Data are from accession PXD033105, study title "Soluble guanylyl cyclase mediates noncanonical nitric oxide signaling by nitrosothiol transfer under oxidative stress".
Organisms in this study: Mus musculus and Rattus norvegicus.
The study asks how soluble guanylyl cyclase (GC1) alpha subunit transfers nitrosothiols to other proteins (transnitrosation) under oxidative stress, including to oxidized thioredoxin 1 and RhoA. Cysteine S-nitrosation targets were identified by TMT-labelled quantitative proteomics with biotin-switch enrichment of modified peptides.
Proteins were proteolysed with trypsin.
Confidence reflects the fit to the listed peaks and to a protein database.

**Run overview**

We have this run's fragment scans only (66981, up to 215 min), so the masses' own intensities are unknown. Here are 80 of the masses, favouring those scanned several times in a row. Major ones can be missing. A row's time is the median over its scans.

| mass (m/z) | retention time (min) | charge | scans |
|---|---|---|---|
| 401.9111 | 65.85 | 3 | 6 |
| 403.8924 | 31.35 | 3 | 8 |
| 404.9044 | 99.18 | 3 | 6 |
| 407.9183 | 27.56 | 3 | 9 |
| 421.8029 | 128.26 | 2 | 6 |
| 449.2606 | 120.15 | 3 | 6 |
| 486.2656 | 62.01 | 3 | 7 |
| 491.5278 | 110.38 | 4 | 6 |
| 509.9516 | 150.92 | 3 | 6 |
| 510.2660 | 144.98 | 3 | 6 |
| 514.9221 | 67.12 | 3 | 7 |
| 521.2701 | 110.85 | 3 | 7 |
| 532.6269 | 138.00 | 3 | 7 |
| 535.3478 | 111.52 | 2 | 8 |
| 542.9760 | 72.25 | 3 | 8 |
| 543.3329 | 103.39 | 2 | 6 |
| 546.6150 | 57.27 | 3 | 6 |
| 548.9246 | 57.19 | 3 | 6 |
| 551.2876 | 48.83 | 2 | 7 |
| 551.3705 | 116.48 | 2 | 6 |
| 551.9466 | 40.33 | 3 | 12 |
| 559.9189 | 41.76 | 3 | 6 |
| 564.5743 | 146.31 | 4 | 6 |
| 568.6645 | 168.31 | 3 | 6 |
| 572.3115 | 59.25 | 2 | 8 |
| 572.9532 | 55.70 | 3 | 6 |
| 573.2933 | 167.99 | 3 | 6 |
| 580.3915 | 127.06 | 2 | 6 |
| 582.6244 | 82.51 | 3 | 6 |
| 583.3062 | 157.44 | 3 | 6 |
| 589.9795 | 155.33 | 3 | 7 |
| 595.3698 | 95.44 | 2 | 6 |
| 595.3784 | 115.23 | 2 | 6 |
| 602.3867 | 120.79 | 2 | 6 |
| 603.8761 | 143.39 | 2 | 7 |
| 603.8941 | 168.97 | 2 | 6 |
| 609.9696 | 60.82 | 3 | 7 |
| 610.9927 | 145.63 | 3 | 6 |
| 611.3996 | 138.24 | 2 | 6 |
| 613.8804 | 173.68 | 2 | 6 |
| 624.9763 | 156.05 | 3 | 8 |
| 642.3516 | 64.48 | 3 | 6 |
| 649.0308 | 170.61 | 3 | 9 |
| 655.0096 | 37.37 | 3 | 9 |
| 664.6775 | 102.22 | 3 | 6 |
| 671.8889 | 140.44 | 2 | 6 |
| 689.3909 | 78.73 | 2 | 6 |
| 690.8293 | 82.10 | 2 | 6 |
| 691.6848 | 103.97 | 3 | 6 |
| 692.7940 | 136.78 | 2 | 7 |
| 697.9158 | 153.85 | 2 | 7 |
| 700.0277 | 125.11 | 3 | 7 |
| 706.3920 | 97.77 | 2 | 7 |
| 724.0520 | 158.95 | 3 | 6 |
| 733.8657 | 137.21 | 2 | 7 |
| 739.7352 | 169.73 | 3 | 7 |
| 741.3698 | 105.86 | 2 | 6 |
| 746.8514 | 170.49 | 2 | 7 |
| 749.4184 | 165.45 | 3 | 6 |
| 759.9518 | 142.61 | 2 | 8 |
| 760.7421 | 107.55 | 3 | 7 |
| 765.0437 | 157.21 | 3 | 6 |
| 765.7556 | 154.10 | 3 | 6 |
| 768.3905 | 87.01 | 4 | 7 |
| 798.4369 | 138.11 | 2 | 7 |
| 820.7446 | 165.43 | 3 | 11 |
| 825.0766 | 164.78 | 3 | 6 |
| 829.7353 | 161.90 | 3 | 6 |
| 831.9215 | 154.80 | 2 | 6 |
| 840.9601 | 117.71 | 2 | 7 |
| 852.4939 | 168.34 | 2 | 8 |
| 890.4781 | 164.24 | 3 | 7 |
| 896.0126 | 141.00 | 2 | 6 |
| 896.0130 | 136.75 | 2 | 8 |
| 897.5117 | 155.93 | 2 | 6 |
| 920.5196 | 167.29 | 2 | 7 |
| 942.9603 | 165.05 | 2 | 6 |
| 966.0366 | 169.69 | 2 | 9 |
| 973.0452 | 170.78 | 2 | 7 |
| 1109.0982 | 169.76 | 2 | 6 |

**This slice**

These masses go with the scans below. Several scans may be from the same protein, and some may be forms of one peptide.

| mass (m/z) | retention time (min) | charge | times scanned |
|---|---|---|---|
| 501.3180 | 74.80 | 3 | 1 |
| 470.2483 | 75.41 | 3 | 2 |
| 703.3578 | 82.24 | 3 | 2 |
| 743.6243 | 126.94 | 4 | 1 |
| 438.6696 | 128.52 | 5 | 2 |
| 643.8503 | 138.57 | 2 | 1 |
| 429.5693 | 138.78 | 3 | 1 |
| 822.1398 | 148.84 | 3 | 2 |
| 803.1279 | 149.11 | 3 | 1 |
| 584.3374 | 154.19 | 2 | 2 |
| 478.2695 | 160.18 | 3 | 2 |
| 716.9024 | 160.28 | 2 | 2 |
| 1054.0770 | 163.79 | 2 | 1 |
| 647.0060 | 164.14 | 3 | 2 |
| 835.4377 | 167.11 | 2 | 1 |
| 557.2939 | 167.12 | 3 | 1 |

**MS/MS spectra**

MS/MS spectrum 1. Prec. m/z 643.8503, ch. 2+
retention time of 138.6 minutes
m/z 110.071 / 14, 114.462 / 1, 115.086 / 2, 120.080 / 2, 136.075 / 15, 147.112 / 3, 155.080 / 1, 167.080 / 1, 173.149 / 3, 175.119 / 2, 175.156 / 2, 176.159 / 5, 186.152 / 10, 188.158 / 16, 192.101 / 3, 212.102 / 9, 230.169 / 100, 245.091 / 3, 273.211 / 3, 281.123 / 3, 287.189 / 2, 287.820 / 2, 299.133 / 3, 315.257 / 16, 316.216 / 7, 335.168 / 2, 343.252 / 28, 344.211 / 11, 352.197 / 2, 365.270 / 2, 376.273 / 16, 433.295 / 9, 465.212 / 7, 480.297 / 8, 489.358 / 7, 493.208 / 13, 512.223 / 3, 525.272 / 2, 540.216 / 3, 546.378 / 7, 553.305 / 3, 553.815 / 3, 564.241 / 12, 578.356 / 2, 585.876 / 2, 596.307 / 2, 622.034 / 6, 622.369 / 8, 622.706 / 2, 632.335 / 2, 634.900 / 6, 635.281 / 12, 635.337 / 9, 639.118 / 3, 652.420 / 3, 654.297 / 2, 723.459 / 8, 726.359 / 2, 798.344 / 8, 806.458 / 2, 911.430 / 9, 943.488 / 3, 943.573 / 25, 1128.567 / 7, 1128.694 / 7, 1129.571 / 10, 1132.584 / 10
Proposed peptides:
#1 [+229.1629]-NC[+45.9877]AAYLK[+229.1629], secure
From: Myosin-10 (Myh10, Q61879, Mus musculus) (or a close relative)
Peak assignments: 136.075 (Y immonium), 230.169 (intact tag), 316.216 (a1), 344.211 (b1), 376.273 (y1), 465.212 (a2), 489.358 (y2), 493.208 (b2), 564.241 (b3), 635.281 (b4), 635.337 (precursor-17(2+)), 652.420 (y3), 723.459 (y4), 798.344 (b5), 911.430 (b6), 943.488 (y6)

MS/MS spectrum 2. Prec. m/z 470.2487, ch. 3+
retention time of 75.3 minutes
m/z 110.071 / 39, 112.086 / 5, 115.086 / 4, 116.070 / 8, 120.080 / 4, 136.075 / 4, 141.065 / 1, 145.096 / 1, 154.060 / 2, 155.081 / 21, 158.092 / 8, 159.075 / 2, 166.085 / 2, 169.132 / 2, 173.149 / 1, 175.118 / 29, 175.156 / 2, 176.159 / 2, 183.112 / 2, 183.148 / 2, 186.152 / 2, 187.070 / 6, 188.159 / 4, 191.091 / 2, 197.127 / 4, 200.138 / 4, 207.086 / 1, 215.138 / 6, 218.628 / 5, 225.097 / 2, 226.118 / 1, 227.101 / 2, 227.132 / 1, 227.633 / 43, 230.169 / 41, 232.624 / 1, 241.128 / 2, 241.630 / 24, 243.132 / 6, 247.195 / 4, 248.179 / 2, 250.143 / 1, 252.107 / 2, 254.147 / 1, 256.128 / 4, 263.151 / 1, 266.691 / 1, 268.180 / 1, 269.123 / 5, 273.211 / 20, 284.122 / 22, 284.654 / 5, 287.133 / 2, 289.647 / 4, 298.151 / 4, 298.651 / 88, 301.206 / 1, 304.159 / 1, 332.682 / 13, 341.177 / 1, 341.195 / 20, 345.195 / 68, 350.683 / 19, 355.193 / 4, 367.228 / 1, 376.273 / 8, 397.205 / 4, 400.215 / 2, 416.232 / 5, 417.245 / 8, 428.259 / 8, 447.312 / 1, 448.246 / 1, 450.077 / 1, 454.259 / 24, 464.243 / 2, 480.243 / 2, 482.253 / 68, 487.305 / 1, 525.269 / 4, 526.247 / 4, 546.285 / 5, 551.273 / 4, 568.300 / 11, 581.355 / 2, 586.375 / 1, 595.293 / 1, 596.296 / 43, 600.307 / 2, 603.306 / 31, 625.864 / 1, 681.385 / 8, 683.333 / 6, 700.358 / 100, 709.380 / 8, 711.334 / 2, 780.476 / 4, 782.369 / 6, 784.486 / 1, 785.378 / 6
Proposed peptides:
#1 [+229.1629]-DHNIPGELER, secure
From: Myosin-10 (Myh10, Q61879, Mus musculus)
Peak assignments: 110.071 (H immonium), 112.086 (R-17 immonium), 155.081 (int. PG), 158.092 (y1-17), 159.075 (int. GE-28), 175.118 (y1), 187.070 (int. GE), 215.138 (int. EL-28), 230.169 (intact tag), 232.624 (b2-18(2+)), 241.630 (b2(2+)), 243.132 (int. EL), 252.107 (int. HN), 284.122 (int. PGE), 287.133 (y2-17), 289.647 (b3-18(2+)), 298.651 (b3(2+)), 304.159 (y2), 345.195 (b1), 350.683 (y6(2+)), 355.193 (b4(2+)), 397.205 (int. IPGE), 400.215 (y3-17), 417.245 (y3), 454.259 (a2), 464.243 (y8(2+)), 482.253 (b2), 526.247 (int. PGELE), 546.285 (y4), 568.300 (a3), 596.296 (b3), 603.306 (y5), 681.385 (a4), 683.333 (y6-17), 700.358 (y6), 709.380 (b4)

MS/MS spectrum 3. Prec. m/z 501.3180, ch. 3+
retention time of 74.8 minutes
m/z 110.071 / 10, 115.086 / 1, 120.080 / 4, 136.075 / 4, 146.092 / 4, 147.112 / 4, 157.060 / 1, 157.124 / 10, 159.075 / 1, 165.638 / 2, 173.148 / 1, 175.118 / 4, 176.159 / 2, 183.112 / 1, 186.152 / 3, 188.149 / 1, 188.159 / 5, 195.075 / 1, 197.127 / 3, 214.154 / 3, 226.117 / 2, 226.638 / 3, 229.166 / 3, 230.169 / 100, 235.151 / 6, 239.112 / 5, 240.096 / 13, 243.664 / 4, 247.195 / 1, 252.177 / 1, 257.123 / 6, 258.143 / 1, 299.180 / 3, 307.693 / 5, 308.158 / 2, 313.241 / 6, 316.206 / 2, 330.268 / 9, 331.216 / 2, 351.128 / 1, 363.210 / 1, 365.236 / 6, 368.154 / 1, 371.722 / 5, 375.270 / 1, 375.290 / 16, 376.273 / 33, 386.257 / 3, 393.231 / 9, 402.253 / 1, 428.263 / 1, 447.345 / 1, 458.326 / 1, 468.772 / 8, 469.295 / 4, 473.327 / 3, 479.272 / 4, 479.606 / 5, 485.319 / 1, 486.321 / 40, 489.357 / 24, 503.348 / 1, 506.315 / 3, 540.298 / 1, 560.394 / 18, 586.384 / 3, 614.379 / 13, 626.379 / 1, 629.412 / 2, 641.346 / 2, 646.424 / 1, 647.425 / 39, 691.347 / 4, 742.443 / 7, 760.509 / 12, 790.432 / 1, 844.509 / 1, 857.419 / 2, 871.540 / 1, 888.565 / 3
Proposed peptides:
#1 K[+229.1629]QQQLSALK[+229.1629], probable
From: Myosin-10 (Myh10, Q61879, Mus musculus)
Peak assignments: 159.075 (int. SA), 230.169 (intact tag), 235.151 (b2-17(2+)), 243.664 (b2(2+)), 257.123 (int. QQ), 299.180 (b3-17(2+)), 307.693 (b3(2+)), 330.268 (a1), 363.210 (b4-17(2+)), 371.722 (b4(2+)), 376.273 (y1), 428.263 (b5(2+)), 458.326 (a2), 469.295 (b2-17), 486.321 (b2), 489.357 (y2), 560.394 (y3), 586.384 (a3), 614.379 (b3), 629.412 (y4-18), 647.425 (y4), 742.443 (b4), 760.509 (y5), 871.540 (y6-17), 888.565 (y6)

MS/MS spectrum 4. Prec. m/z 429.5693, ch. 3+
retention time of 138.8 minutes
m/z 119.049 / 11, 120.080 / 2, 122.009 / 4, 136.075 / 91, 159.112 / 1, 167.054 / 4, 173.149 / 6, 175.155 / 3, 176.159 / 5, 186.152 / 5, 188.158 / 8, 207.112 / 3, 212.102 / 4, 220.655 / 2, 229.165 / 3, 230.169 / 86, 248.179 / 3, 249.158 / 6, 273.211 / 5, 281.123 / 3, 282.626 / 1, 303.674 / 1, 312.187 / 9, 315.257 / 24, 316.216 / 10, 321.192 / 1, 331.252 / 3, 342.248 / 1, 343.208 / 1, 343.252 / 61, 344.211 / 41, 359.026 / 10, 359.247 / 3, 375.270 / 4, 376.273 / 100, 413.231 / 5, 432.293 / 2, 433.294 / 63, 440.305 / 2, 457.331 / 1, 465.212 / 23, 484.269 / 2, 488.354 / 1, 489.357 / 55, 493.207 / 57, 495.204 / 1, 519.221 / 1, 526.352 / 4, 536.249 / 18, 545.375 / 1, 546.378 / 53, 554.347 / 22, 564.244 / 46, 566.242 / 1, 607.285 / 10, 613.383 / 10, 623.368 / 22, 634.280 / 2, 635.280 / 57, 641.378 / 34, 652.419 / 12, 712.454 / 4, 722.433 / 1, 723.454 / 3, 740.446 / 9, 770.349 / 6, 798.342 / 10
Same neutral mass as scan 1, in a different charge state and at about the same time. Shared peaks include that scan's b2, b3, b4, b5, y1, y2, y3 and y4.
Proposed peptides:
#1 [+229.1629]-NC[+45.9877]AAYLK[+229.1629], secure
From: Myosin-10 (Myh10, Q61879, Mus musculus) (or a close relative)
Peak assignments: 136.075 (Y immonium), 230.169 (intact tag), 316.216 (a1), 344.211 (b1), 359.247 (y1-17), 376.273 (y1), 465.212 (a2), 489.357 (y2), 493.207 (b2), 536.249 (a3), 564.244 (b3), 607.285 (a4), 635.280 (b4), 652.419 (y3), 723.454 (y4), 770.349 (a5), 798.342 (b5)
Likely co-fragmented peptide: [+229.1629]-LPNSVLGK[+229.1629]/3 at m/z 429.28, with 433.294 (y2), 440.305 (b2), 546.378 (y3), 554.347 (b3), 641.378 (b4), 740.446 (b5)

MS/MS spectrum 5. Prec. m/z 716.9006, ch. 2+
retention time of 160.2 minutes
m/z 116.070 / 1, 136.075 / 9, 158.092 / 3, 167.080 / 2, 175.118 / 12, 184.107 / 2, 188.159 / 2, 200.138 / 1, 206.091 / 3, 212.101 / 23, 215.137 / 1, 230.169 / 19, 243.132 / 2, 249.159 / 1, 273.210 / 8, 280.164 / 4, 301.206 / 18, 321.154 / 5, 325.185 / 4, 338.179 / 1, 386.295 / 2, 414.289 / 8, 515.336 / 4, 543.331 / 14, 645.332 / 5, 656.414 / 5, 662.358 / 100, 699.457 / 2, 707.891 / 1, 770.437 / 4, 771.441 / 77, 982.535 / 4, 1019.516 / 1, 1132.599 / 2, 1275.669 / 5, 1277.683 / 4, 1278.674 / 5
Proposed peptides:
#1 [+229.1629]-ALELDPNLYR, secure
From: Myosin-10 (Myh10, Q61879, Mus musculus) (or a close relative)
Peak assignments: 136.075 (Y immonium), 158.092 (y1-17), 175.118 (y1), 184.107 (int. PN-28), 212.101 (int. PN), 215.137 (int. LE-28), 230.169 (intact tag), 243.132 (int. LE), 273.210 (a1), 301.206 (b1), 321.154 (y2-17), 325.185 (int. PNL), 338.179 (y2), 386.295 (a2), 414.289 (b2), 515.336 (a3), 543.331 (b3), 645.332 (y5-17), 656.414 (b4), 662.358 (y5), 707.891 (precursor-18(2+)), 771.441 (b5), 982.535 (b7), 1019.516 (y8), 1132.599 (y9)

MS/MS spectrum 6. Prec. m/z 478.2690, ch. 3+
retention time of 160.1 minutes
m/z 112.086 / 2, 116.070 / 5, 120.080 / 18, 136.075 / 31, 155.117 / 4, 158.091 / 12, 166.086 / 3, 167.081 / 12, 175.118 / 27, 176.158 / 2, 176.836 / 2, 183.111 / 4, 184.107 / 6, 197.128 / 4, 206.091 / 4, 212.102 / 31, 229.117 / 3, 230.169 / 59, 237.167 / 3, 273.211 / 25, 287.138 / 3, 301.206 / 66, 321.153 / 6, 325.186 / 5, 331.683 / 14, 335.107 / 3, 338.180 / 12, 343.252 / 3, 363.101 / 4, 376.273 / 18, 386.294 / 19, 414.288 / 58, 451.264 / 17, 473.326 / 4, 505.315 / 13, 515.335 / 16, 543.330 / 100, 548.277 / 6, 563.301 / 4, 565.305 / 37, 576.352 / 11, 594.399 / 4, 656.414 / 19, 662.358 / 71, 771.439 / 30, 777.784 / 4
Same neutral mass as scan 5, in a different charge state and at about the same time. Recurring here: that scan's b1, b2, b3, b4, b5, y1, y2 and y5.
Proposed peptides:
#1 [+229.1629]-ALELDPNLYR, secure
From: Myosin-10 (Myh10, Q61879, Mus musculus) (or a close relative)
Peak assignments: 112.086 (R-17 immonium), 136.075 (Y immonium), 158.091 (y1-17), 175.118 (y1), 184.107 (int. PN-28), 212.102 (int. PN), 229.117 (int. LD), 230.169 (intact tag), 273.211 (a1), 301.206 (b1), 321.153 (y2-17), 325.186 (int. PNL), 331.683 (y5(2+)), 338.180 (y2), 386.294 (a2), 414.288 (b2), 451.264 (y3), 515.335 (a3), 543.330 (b3), 548.277 (y4-17), 565.305 (y4), 656.414 (b4), 662.358 (y5), 771.439 (b5)

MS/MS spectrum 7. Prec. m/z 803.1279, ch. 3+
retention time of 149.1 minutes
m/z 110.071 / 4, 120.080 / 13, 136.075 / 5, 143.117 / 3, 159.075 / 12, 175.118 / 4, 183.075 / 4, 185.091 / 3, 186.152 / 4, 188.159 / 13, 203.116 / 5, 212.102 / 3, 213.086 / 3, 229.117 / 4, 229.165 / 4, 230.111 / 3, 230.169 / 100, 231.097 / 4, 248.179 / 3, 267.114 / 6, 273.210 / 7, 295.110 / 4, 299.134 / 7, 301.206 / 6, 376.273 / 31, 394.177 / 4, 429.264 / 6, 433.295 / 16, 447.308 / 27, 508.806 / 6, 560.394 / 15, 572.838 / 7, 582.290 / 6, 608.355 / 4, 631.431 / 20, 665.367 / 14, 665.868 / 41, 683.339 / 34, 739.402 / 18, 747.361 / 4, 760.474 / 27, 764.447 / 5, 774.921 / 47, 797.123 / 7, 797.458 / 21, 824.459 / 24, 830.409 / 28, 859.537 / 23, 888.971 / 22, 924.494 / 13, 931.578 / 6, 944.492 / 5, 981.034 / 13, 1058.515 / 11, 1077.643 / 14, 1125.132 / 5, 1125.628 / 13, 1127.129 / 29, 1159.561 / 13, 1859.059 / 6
Proposed peptides:
#1 [+229.1629]-AQTK[+229.1629]EQADFAVEALAK[+229.1629], secure
From: Myosin-10 (Myh10, Q61879, Mus musculus)
Peak assignments: 120.080 (F immonium), 212.102 (int. QT-18), 229.117 (int. VE), 230.111 (int. QT), 230.169 (intact tag), 273.210 (a1), 301.206 (b1), 376.273 (y1), 429.264 (b2), 447.308 (y2), 508.806 (b5(2+)), 560.394 (y3), 572.838 (b6(2+)), 608.355 (b7(2+)), 631.431 (y4), 665.868 (b8(2+)), 739.402 (b9(2+)), 760.474 (y5), 774.921 (b10(2+)), 797.123 (precursor-18(3+)), 797.458 (precursor-17(3+)), 824.459 (b11(2+)), 859.537 (y6), 888.971 (b12(2+)), 924.494 (b13(2+)), 981.034 (b14(2+)), 1077.643 (y8)

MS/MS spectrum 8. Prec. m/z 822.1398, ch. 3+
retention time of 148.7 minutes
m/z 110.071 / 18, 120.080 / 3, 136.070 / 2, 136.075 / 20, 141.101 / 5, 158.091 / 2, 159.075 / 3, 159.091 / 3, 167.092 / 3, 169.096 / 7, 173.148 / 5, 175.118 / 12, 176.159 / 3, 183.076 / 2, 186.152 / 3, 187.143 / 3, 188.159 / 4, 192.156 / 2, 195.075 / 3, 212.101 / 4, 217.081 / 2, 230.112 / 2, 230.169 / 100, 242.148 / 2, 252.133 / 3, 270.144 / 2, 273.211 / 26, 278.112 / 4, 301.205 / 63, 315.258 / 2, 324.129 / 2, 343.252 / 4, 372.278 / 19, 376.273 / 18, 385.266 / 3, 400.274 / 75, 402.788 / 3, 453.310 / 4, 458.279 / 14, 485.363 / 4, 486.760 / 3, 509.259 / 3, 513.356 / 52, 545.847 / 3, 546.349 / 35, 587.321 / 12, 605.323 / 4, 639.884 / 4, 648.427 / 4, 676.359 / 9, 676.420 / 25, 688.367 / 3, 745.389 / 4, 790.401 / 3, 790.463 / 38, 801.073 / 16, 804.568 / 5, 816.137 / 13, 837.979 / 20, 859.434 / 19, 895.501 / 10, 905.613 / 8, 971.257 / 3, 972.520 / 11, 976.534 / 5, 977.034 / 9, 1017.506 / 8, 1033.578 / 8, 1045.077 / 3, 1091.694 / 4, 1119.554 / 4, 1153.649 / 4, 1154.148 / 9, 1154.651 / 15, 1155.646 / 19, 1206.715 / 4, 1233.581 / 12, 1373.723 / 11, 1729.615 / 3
Proposed peptides:
#1 [+229.1629]-AVIYNPATQADWTAK[+229.1629]K[+229.1629], secure
From: Myosin-10 (Myh10, Q61879, Mus musculus)
Peak assignments: 136.075 (Y immonium), 141.101 (int. PA-28), 159.091 (W immonium), 169.096 (int. PA), 212.101 (int. NP), 230.112 (int. TQ), 230.169 (intact tag), 252.133 (int. PAT-18), 270.144 (int. PAT), 273.211 (a1), 278.112 (int. YN), 301.205 (b1), 372.278 (a2), 376.273 (y1), 400.274 (b2), 402.788 (y3(2+)), 453.310 (y4(2+)), 485.363 (a3), 513.356 (b3), 546.349 (y5(2+)), 648.427 (a4), 676.420 (b4), 790.463 (b5), 804.568 (y3), 816.137 (precursor-18(3+)), 837.979 (y11(2+)), 905.613 (y4), 976.534 (y13(2+)), 977.034 (y13(2+) iso1), 1045.077 (b15(2+)), 1091.694 (y5), 1206.715 (y6), 1373.723 (b11)
Likely co-fragmented peptide: [+229.1629]-LDETGNLM[+15.9949]ISEGHFASETIR/3 at m/z 822.41, with 175.118 (y1), 458.279 (b2), 587.321 (b3), 605.323 (y5), 676.359 (y6), 688.367 (b4), 745.389 (b5), 859.434 (b6), 972.520 (b7), 1017.506 (y9), 1119.554 (b8), 1233.581 (y11)

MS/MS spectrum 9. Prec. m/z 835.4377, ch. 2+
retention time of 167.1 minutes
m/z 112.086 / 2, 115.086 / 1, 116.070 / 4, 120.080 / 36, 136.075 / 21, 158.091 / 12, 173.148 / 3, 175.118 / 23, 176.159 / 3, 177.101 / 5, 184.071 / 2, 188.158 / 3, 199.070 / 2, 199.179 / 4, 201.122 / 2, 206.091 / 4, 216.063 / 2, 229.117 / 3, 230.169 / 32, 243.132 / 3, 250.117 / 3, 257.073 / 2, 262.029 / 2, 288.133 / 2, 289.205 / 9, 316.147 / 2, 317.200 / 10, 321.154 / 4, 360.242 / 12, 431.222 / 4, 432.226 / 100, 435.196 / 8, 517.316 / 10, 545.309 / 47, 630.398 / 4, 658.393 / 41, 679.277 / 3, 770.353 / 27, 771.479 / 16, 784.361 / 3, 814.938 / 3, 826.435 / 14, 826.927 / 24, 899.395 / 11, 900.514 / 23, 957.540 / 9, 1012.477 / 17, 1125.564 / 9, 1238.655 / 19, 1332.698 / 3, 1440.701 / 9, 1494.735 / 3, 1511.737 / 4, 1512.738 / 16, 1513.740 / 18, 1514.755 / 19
Proposed peptides:
#1 [+229.1629]-SDLLLEGFNNYR, secure
From: Myosin-10 (Myh10, Q61879, Mus musculus)
Peak assignments: 112.086 (R-17 immonium), 120.080 (F immonium), 136.075 (Y immonium), 158.091 (y1-17), 175.118 (y1), 201.122 (int. DL-28), 229.117 (int. DL), 230.169 (intact tag), 243.132 (int. LE), 289.205 (a1), 317.200 (b1), 321.154 (y2-17), 432.226 (b2), 435.196 (y3-17), 517.316 (a3), 545.309 (b3), 630.398 (a4), 658.393 (b4), 770.353 (y6), 771.479 (b5), 826.435 (precursor-18(2+)), 826.927 (precursor-17(2+)), 899.395 (y7), 900.514 (b6), 957.540 (b7), 1012.477 (y8), 1125.564 (y9), 1238.655 (y10), 1332.698 (b10)

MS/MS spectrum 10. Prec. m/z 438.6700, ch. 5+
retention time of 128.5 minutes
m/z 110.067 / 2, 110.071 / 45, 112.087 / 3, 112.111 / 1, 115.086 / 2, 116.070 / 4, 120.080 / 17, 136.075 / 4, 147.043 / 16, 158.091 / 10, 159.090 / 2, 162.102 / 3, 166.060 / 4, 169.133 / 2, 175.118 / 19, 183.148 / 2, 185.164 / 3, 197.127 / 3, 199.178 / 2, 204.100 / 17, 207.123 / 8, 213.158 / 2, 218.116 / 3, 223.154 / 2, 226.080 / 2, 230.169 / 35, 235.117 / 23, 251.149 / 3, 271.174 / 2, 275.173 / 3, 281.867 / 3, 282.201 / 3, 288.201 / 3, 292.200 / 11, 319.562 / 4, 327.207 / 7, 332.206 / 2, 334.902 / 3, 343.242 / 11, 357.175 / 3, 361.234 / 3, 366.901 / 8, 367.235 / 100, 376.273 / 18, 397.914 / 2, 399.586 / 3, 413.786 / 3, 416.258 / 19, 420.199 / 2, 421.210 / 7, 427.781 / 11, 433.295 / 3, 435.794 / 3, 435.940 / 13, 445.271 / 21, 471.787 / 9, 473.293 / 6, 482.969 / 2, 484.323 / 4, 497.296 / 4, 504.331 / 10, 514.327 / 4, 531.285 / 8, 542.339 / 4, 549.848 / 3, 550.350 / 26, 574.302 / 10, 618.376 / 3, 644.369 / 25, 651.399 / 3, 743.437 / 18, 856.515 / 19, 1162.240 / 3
Proposed peptides:
#1 [+229.1629]-RAGK[+229.1629]LDPHLVLDQLR, secure
From: Myosin-10 (Myh10, Q61879, Mus musculus)
Peak assignments: 110.071 (H immonium), 112.087 (R-17 immonium), 158.091 (y1-17), 175.118 (y1), 185.164 (int. LV-28), 207.123 (int. PH-28), 213.158 (int. LV), 223.154 (int. HL-28), 230.169 (intact tag), 235.117 (int. PH), 251.149 (int. HL), 271.174 (y2-17), 288.201 (y2), 357.175 (int. LDQ), 367.235 (b6(3+)), 399.586 (b7(3+)), 416.258 (y3), 427.781 (b4-17(2+)), 445.271 (b8(3+)), 482.969 (b9(3+)), 484.323 (b5-17(2+)), 497.296 (y8(2+)), 514.327 (b3), 531.285 (y4), 550.350 (b6(2+)), 644.369 (y5), 743.437 (y6), 856.515 (y7)

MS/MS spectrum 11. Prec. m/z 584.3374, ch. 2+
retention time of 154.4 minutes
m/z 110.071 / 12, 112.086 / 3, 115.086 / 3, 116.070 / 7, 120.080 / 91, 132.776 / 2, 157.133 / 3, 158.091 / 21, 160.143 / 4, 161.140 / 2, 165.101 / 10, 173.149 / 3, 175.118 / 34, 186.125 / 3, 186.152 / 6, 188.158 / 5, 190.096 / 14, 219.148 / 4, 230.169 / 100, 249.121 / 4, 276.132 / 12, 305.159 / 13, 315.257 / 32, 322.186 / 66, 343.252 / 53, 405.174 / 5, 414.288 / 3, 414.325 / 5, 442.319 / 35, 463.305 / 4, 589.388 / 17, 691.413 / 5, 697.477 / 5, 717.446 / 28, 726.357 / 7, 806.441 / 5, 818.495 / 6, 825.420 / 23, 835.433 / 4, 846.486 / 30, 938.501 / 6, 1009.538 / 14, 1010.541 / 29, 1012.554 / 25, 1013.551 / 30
Proposed peptides:
#1 [+229.1629]-IVFQEFR, secure
From: Myosin-10 (Myh10, Q61879, Mus musculus) (or a close relative)
Peak assignments: 112.086 (R-17 immonium), 120.080 (F immonium), 158.091 (y1-17), 175.118 (y1), 230.169 (intact tag), 276.132 (int. FQ), 305.159 (y2-17), 315.257 (a1), 322.186 (y2), 343.252 (b1), 405.174 (int. FQE), 414.325 (a2), 442.319 (b2), 589.388 (b3), 717.446 (b4), 726.357 (y5), 818.495 (a5), 825.420 (y6), 846.486 (b5)

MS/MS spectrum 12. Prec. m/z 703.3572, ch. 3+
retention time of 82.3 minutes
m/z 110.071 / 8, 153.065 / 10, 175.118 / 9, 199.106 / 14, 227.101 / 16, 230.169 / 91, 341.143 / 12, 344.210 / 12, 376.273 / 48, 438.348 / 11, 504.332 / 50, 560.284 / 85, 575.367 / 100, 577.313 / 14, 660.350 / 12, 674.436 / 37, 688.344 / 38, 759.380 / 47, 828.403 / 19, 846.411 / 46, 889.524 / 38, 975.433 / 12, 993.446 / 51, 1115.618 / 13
Proposed peptides:
#1 [+229.1629]-NTDQASM[+15.9949]PENTVAQK[+229.1629], secure
From: Myosin-10 (Myh10, Q61879, Mus musculus)
Peak assignments: 199.106 (int. PE-28), 227.101 (int. PE), 230.169 (intact tag), 341.143 (int. PEN), 344.210 (b1), 376.273 (y1), 504.332 (y2), 560.284 (b3), 575.367 (y3), 660.350 (a4), 674.436 (y4), 688.344 (b4), 759.380 (b5), 828.403 (b6-18), 846.411 (b6), 889.524 (y6), 975.433 (b7-18), 993.446 (b7), 1115.618 (y8)

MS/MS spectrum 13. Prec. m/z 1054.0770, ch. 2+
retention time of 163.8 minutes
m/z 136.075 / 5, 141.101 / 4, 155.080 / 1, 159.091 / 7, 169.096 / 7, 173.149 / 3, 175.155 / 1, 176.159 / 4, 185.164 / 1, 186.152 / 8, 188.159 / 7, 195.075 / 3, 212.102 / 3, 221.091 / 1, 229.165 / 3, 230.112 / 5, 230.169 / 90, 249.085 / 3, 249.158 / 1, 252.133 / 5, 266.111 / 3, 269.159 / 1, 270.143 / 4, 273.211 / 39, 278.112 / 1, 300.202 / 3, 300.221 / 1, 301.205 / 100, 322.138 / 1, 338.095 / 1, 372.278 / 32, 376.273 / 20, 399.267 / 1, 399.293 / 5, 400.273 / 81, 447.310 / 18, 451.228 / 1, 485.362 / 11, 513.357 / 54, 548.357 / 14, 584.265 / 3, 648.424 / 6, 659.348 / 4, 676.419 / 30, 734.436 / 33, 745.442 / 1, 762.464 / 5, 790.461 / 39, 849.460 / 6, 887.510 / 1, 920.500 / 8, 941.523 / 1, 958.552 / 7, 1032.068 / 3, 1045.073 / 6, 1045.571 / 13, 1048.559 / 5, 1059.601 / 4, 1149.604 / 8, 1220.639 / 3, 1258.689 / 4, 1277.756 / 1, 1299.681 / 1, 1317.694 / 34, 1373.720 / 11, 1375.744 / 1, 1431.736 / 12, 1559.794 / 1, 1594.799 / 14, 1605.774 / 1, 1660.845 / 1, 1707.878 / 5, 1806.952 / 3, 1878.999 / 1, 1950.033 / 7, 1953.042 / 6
Against scan 8, this peptide measures about 357.26 Da lighter. The peaks in common include that scan's b1, b2, b3, b4, b5, b11 and y1. Shifted by that mass, divided by the ion's charge: that scan's y3 to 447.310 (y2 here), y4 to 548.357 (y3 here), y5 to 734.436 (y4 here), y6 to 849.460 (y5 here), y11(2+) to 659.348 (y10(2+) here).
Proposed peptides:
#1 [+229.1629]-AVIYNPATQADWTAK[+229.1629], secure
From: Myosin-10 (Myh10, Q61879, Mus musculus)
Peak assignments: 136.075 (Y immonium), 141.101 (int. PA-28), 159.091 (W immonium), 169.096 (int. PA), 212.102 (int. NP), 230.112 (int. TQ), 230.169 (intact tag), 252.133 (int. PAT-18), 270.143 (int. PAT), 273.211 (a1), 278.112 (int. YN), 301.205 (b1), 372.278 (a2), 376.273 (y1), 400.273 (b2), 447.310 (y2), 485.362 (a3), 513.357 (b3), 548.357 (y3), 584.265 (int. PATQAD), 648.424 (a4), 659.348 (y10(2+)), 676.419 (b4), 734.436 (y4), 762.464 (a5), 790.461 (b5), 849.460 (y5), 887.510 (b6), 920.500 (y6), 941.523 (b7-17), 958.552 (b7), 1045.073 (precursor-18(2+)), 1045.571 (precursor-17(2+)), 1048.559 (y7), 1059.601 (b8), 1149.604 (y8), 1220.639 (y9), 1258.689 (b10), 1299.681 (y10-18), 1317.694 (y10), 1373.720 (b11), 1431.736 (y11), 1559.794 (b12), 1594.799 (y12), 1660.845 (b13), 1707.878 (y13), 1806.952 (y14)

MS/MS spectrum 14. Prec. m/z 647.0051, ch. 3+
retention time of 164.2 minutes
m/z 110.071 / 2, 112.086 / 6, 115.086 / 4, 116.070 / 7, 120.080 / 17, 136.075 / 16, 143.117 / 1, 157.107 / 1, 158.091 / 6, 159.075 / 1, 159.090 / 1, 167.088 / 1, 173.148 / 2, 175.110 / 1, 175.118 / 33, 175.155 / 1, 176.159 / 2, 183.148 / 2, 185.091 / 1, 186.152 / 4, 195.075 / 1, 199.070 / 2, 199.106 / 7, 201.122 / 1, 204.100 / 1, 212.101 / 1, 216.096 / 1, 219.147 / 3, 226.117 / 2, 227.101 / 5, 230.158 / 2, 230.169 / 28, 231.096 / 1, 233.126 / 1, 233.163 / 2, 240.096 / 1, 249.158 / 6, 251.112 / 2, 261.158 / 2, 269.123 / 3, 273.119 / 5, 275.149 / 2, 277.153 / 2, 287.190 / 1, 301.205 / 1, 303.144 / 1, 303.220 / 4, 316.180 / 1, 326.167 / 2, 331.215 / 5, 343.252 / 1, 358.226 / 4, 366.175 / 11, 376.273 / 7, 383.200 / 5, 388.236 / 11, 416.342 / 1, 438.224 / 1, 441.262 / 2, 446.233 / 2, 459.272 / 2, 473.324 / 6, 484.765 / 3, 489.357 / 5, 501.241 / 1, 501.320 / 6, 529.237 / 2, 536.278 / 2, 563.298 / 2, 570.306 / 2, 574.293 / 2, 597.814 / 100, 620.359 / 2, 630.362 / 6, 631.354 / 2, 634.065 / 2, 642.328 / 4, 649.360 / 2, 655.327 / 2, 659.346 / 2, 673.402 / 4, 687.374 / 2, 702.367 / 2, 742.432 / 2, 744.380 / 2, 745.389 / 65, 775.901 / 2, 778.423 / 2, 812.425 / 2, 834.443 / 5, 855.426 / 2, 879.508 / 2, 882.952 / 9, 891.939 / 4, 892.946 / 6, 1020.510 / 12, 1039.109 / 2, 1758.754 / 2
Proposed peptides:
#1 [+229.1629]-TGLEDPERYLFVDR, secure
From: Myosin-10 (Myh10, Q61879, Mus musculus)
Peak assignments: 112.086 (R-17 immonium), 120.080 (F immonium), 136.075 (Y immonium), 157.107 (y1-18), 158.091 (y1-17), 175.118 (y1), 199.106 (int. PE-28), 227.101 (int. PE), 230.169 (intact tag), 233.163 (int. LF-28), 249.158 (int. YL-28), 261.158 (int. LF), 273.119 (y2-17), 277.153 (int. YL), 303.220 (a1), 316.180 (y5-18(2+)), 331.215 (b1), 383.200 (int. PER), 388.236 (b2), 473.324 (a3), 484.765 (y7(2+)), 501.320 (b3), 536.278 (y4), 597.814 (y9(2+)), 630.362 (b4), 631.354 (y5-18), 649.360 (y5), 655.327 (y10(2+)), 659.346 (int. PERYL), 702.367 (b10(2+)), 745.389 (b5), 775.901 (b11(2+)), 812.425 (y6), 882.952 (b13(2+))

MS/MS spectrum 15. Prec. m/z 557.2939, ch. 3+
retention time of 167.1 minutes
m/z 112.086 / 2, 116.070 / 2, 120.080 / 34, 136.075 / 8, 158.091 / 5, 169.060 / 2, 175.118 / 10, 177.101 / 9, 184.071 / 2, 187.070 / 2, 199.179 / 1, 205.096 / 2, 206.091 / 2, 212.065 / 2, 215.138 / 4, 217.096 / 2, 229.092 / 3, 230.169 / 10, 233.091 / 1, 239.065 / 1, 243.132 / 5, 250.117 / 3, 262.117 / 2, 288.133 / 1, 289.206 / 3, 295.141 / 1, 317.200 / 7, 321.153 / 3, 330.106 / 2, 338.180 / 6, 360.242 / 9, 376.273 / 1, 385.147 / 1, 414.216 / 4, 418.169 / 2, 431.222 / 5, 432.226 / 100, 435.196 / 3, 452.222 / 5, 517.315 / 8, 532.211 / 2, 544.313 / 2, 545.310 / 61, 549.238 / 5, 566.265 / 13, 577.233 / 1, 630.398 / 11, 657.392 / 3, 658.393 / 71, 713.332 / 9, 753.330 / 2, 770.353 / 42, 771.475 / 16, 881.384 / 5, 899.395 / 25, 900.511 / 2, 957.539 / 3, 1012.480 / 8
The same neutral mass as scan 9, at another charge and at about the same time. Recurring here: that scan's b4, b5, b6, b7, y1, y6, y7 and y8.
Proposed peptides:
#1 [+229.1629]-SDLLLEGFNNYR, secure
From: Myosin-10 (Myh10, Q61879, Mus musculus)
Peak assignments: 112.086 (R-17 immonium), 120.080 (F immonium), 136.075 (Y immonium), 158.091 (y1-17), 169.060 (int. EG-18), 175.118 (y1), 177.101 (int. GF-28), 187.070 (int. EG), 205.096 (int. GF), 215.138 (int. LE-28), 229.092 (int. NN), 230.169 (intact tag), 243.132 (int. LE), 262.117 (int. FN), 289.206 (a1), 317.200 (b1), 321.153 (y2-17), 338.180 (y2), 414.216 (b2-18), 432.226 (b2), 435.196 (y3-17), 452.222 (y3), 517.315 (a3), 545.310 (b3), 549.238 (y4-17), 566.265 (y4), 630.398 (a4), 658.393 (b4), 713.332 (y5), 753.330 (y6-17), 770.353 (y6), 771.475 (b5), 881.384 (y7-18), 899.395 (y7), 900.511 (b6), 957.539 (b7), 1012.480 (y8)

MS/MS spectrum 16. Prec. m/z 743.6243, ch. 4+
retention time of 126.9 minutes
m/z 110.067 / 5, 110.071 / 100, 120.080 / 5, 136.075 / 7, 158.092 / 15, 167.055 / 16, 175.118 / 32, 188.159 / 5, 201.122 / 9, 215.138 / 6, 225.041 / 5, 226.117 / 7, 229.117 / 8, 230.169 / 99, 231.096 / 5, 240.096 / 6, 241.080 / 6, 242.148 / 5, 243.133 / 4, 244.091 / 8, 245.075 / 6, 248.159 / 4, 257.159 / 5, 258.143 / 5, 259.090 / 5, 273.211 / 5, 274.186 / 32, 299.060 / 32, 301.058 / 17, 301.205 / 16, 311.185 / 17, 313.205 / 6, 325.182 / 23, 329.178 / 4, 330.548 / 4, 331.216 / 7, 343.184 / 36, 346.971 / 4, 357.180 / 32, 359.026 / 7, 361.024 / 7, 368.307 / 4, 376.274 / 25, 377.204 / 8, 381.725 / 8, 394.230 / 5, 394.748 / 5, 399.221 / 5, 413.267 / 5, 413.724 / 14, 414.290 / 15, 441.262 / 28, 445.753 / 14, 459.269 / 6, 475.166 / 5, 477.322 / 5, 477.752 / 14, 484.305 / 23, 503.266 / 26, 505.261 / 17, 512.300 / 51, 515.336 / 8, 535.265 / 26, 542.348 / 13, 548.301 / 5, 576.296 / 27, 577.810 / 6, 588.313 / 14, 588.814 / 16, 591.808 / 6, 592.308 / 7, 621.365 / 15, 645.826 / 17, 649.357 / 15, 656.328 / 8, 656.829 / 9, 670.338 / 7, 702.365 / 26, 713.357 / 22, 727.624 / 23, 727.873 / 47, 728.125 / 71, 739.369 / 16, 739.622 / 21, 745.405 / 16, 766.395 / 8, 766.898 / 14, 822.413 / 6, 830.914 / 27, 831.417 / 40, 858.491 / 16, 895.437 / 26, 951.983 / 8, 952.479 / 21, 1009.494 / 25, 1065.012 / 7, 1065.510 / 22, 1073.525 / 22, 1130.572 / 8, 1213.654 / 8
Proposed peptides:
#1 [+229.1629]-M[+15.9949]QAHIQDLEEQLDEEEGARQK[+229.1629], secure
From: Myosin-10 (Myh10, Q61879, Mus musculus)
Peak assignments: 110.071 (H immonium), 230.169 (intact tag), 357.180 (b4(2+)), 376.274 (y1), 377.204 (b1), 394.748 (y5(2+)), 413.724 (b5(2+)), 441.262 (b2-64), 459.269 (y6(2+)), 477.752 (b6(2+)), 505.261 (b2), 512.300 (b3-64), 535.265 (b7(2+)), 548.301 (a3), 576.296 (b3), 588.313 (y8(2+)), 588.814 (y8(2+) iso1), 591.808 (b8(2+)), 592.308 (b8(2+) iso1), 645.826 (y9(2+)), 649.357 (b4-64), 656.328 (b9(2+)), 656.829 (b9(2+) iso1), 702.365 (y10(2+)), 713.357 (b4), 727.624 (precursor-64(4+)), 727.873 (precursor-64(4+) iso1), 728.125 (precursor-64(4+) iso2), 739.369 (precursor-17(4+)), 739.622 (precursor-17(4+) iso1), 766.395 (y11(2+)), 766.898 (y11(2+) iso1), 830.914 (y12(2+)), 831.417 (y12(2+) iso1), 895.437 (y13(2+)), 951.983 (y14(2+)), 1009.494 (y15(2+)), 1065.012 (y16-17(2+)), 1073.525 (y16(2+))

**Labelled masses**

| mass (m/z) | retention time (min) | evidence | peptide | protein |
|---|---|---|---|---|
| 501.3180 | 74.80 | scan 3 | K[+229.1629]QQQLSALK[+229.1629] | Myh10 |
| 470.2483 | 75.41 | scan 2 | [+229.1629]-DHNIPGELER | Myh10 |
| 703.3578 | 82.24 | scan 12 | [+229.1629]-NTDQASM[+15.9949]PENTVAQK[+229.1629] | Myh10 |
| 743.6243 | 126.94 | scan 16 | [+229.1629]-M[+15.9949]QAHIQDLEEQLDEEEGARQK[+229.1629] | Myh10 |
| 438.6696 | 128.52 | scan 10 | [+229.1629]-RAGK[+229.1629]LDPHLVLDQLR | Myh10 |
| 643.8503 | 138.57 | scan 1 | [+229.1629]-NC[+45.9877]AAYLK[+229.1629] | Myh10 (or a close relative) |
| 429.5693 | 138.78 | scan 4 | [+229.1629]-NC[+45.9877]AAYLK[+229.1629] | Myh10 (or a close relative) |
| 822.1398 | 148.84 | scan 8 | [+229.1629]-AVIYNPATQADWTAK[+229.1629]K[+229.1629] | Myh10 |
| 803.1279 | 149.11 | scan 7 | [+229.1629]-AQTK[+229.1629]EQADFAVEALAK[+229.1629] | Myh10 |
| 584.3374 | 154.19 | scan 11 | [+229.1629]-IVFQEFR | Myh10 (or a close relative) |
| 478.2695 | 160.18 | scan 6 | [+229.1629]-ALELDPNLYR | Myh10 (or a close relative) |
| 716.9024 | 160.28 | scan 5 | [+229.1629]-ALELDPNLYR | Myh10 (or a close relative) |
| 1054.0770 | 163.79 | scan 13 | [+229.1629]-AVIYNPATQADWTAK[+229.1629] | Myh10 |
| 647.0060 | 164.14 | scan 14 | [+229.1629]-TGLEDPERYLFVDR | Myh10 |
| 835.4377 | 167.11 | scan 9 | [+229.1629]-SDLLLEGFNNYR | Myh10 |
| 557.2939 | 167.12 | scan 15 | [+229.1629]-SDLLLEGFNNYR | Myh10 |

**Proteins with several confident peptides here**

- Scans 1, 2, 3, 4, 5, 6, 7, 8, 9, 10, 11, 12, 13, 14, 15 and 16: 13 peptides of Myosin-10 (Myh10, Q61879, Mus musculus). These scans cover residues 5-34, 207-216, 297-308, 366-380, 411-426, 686-700, 719-725, 753-762, 809-817, 822-828 and 948-968 of its 1976 residues. 3 of the peptides could also come from a close relative.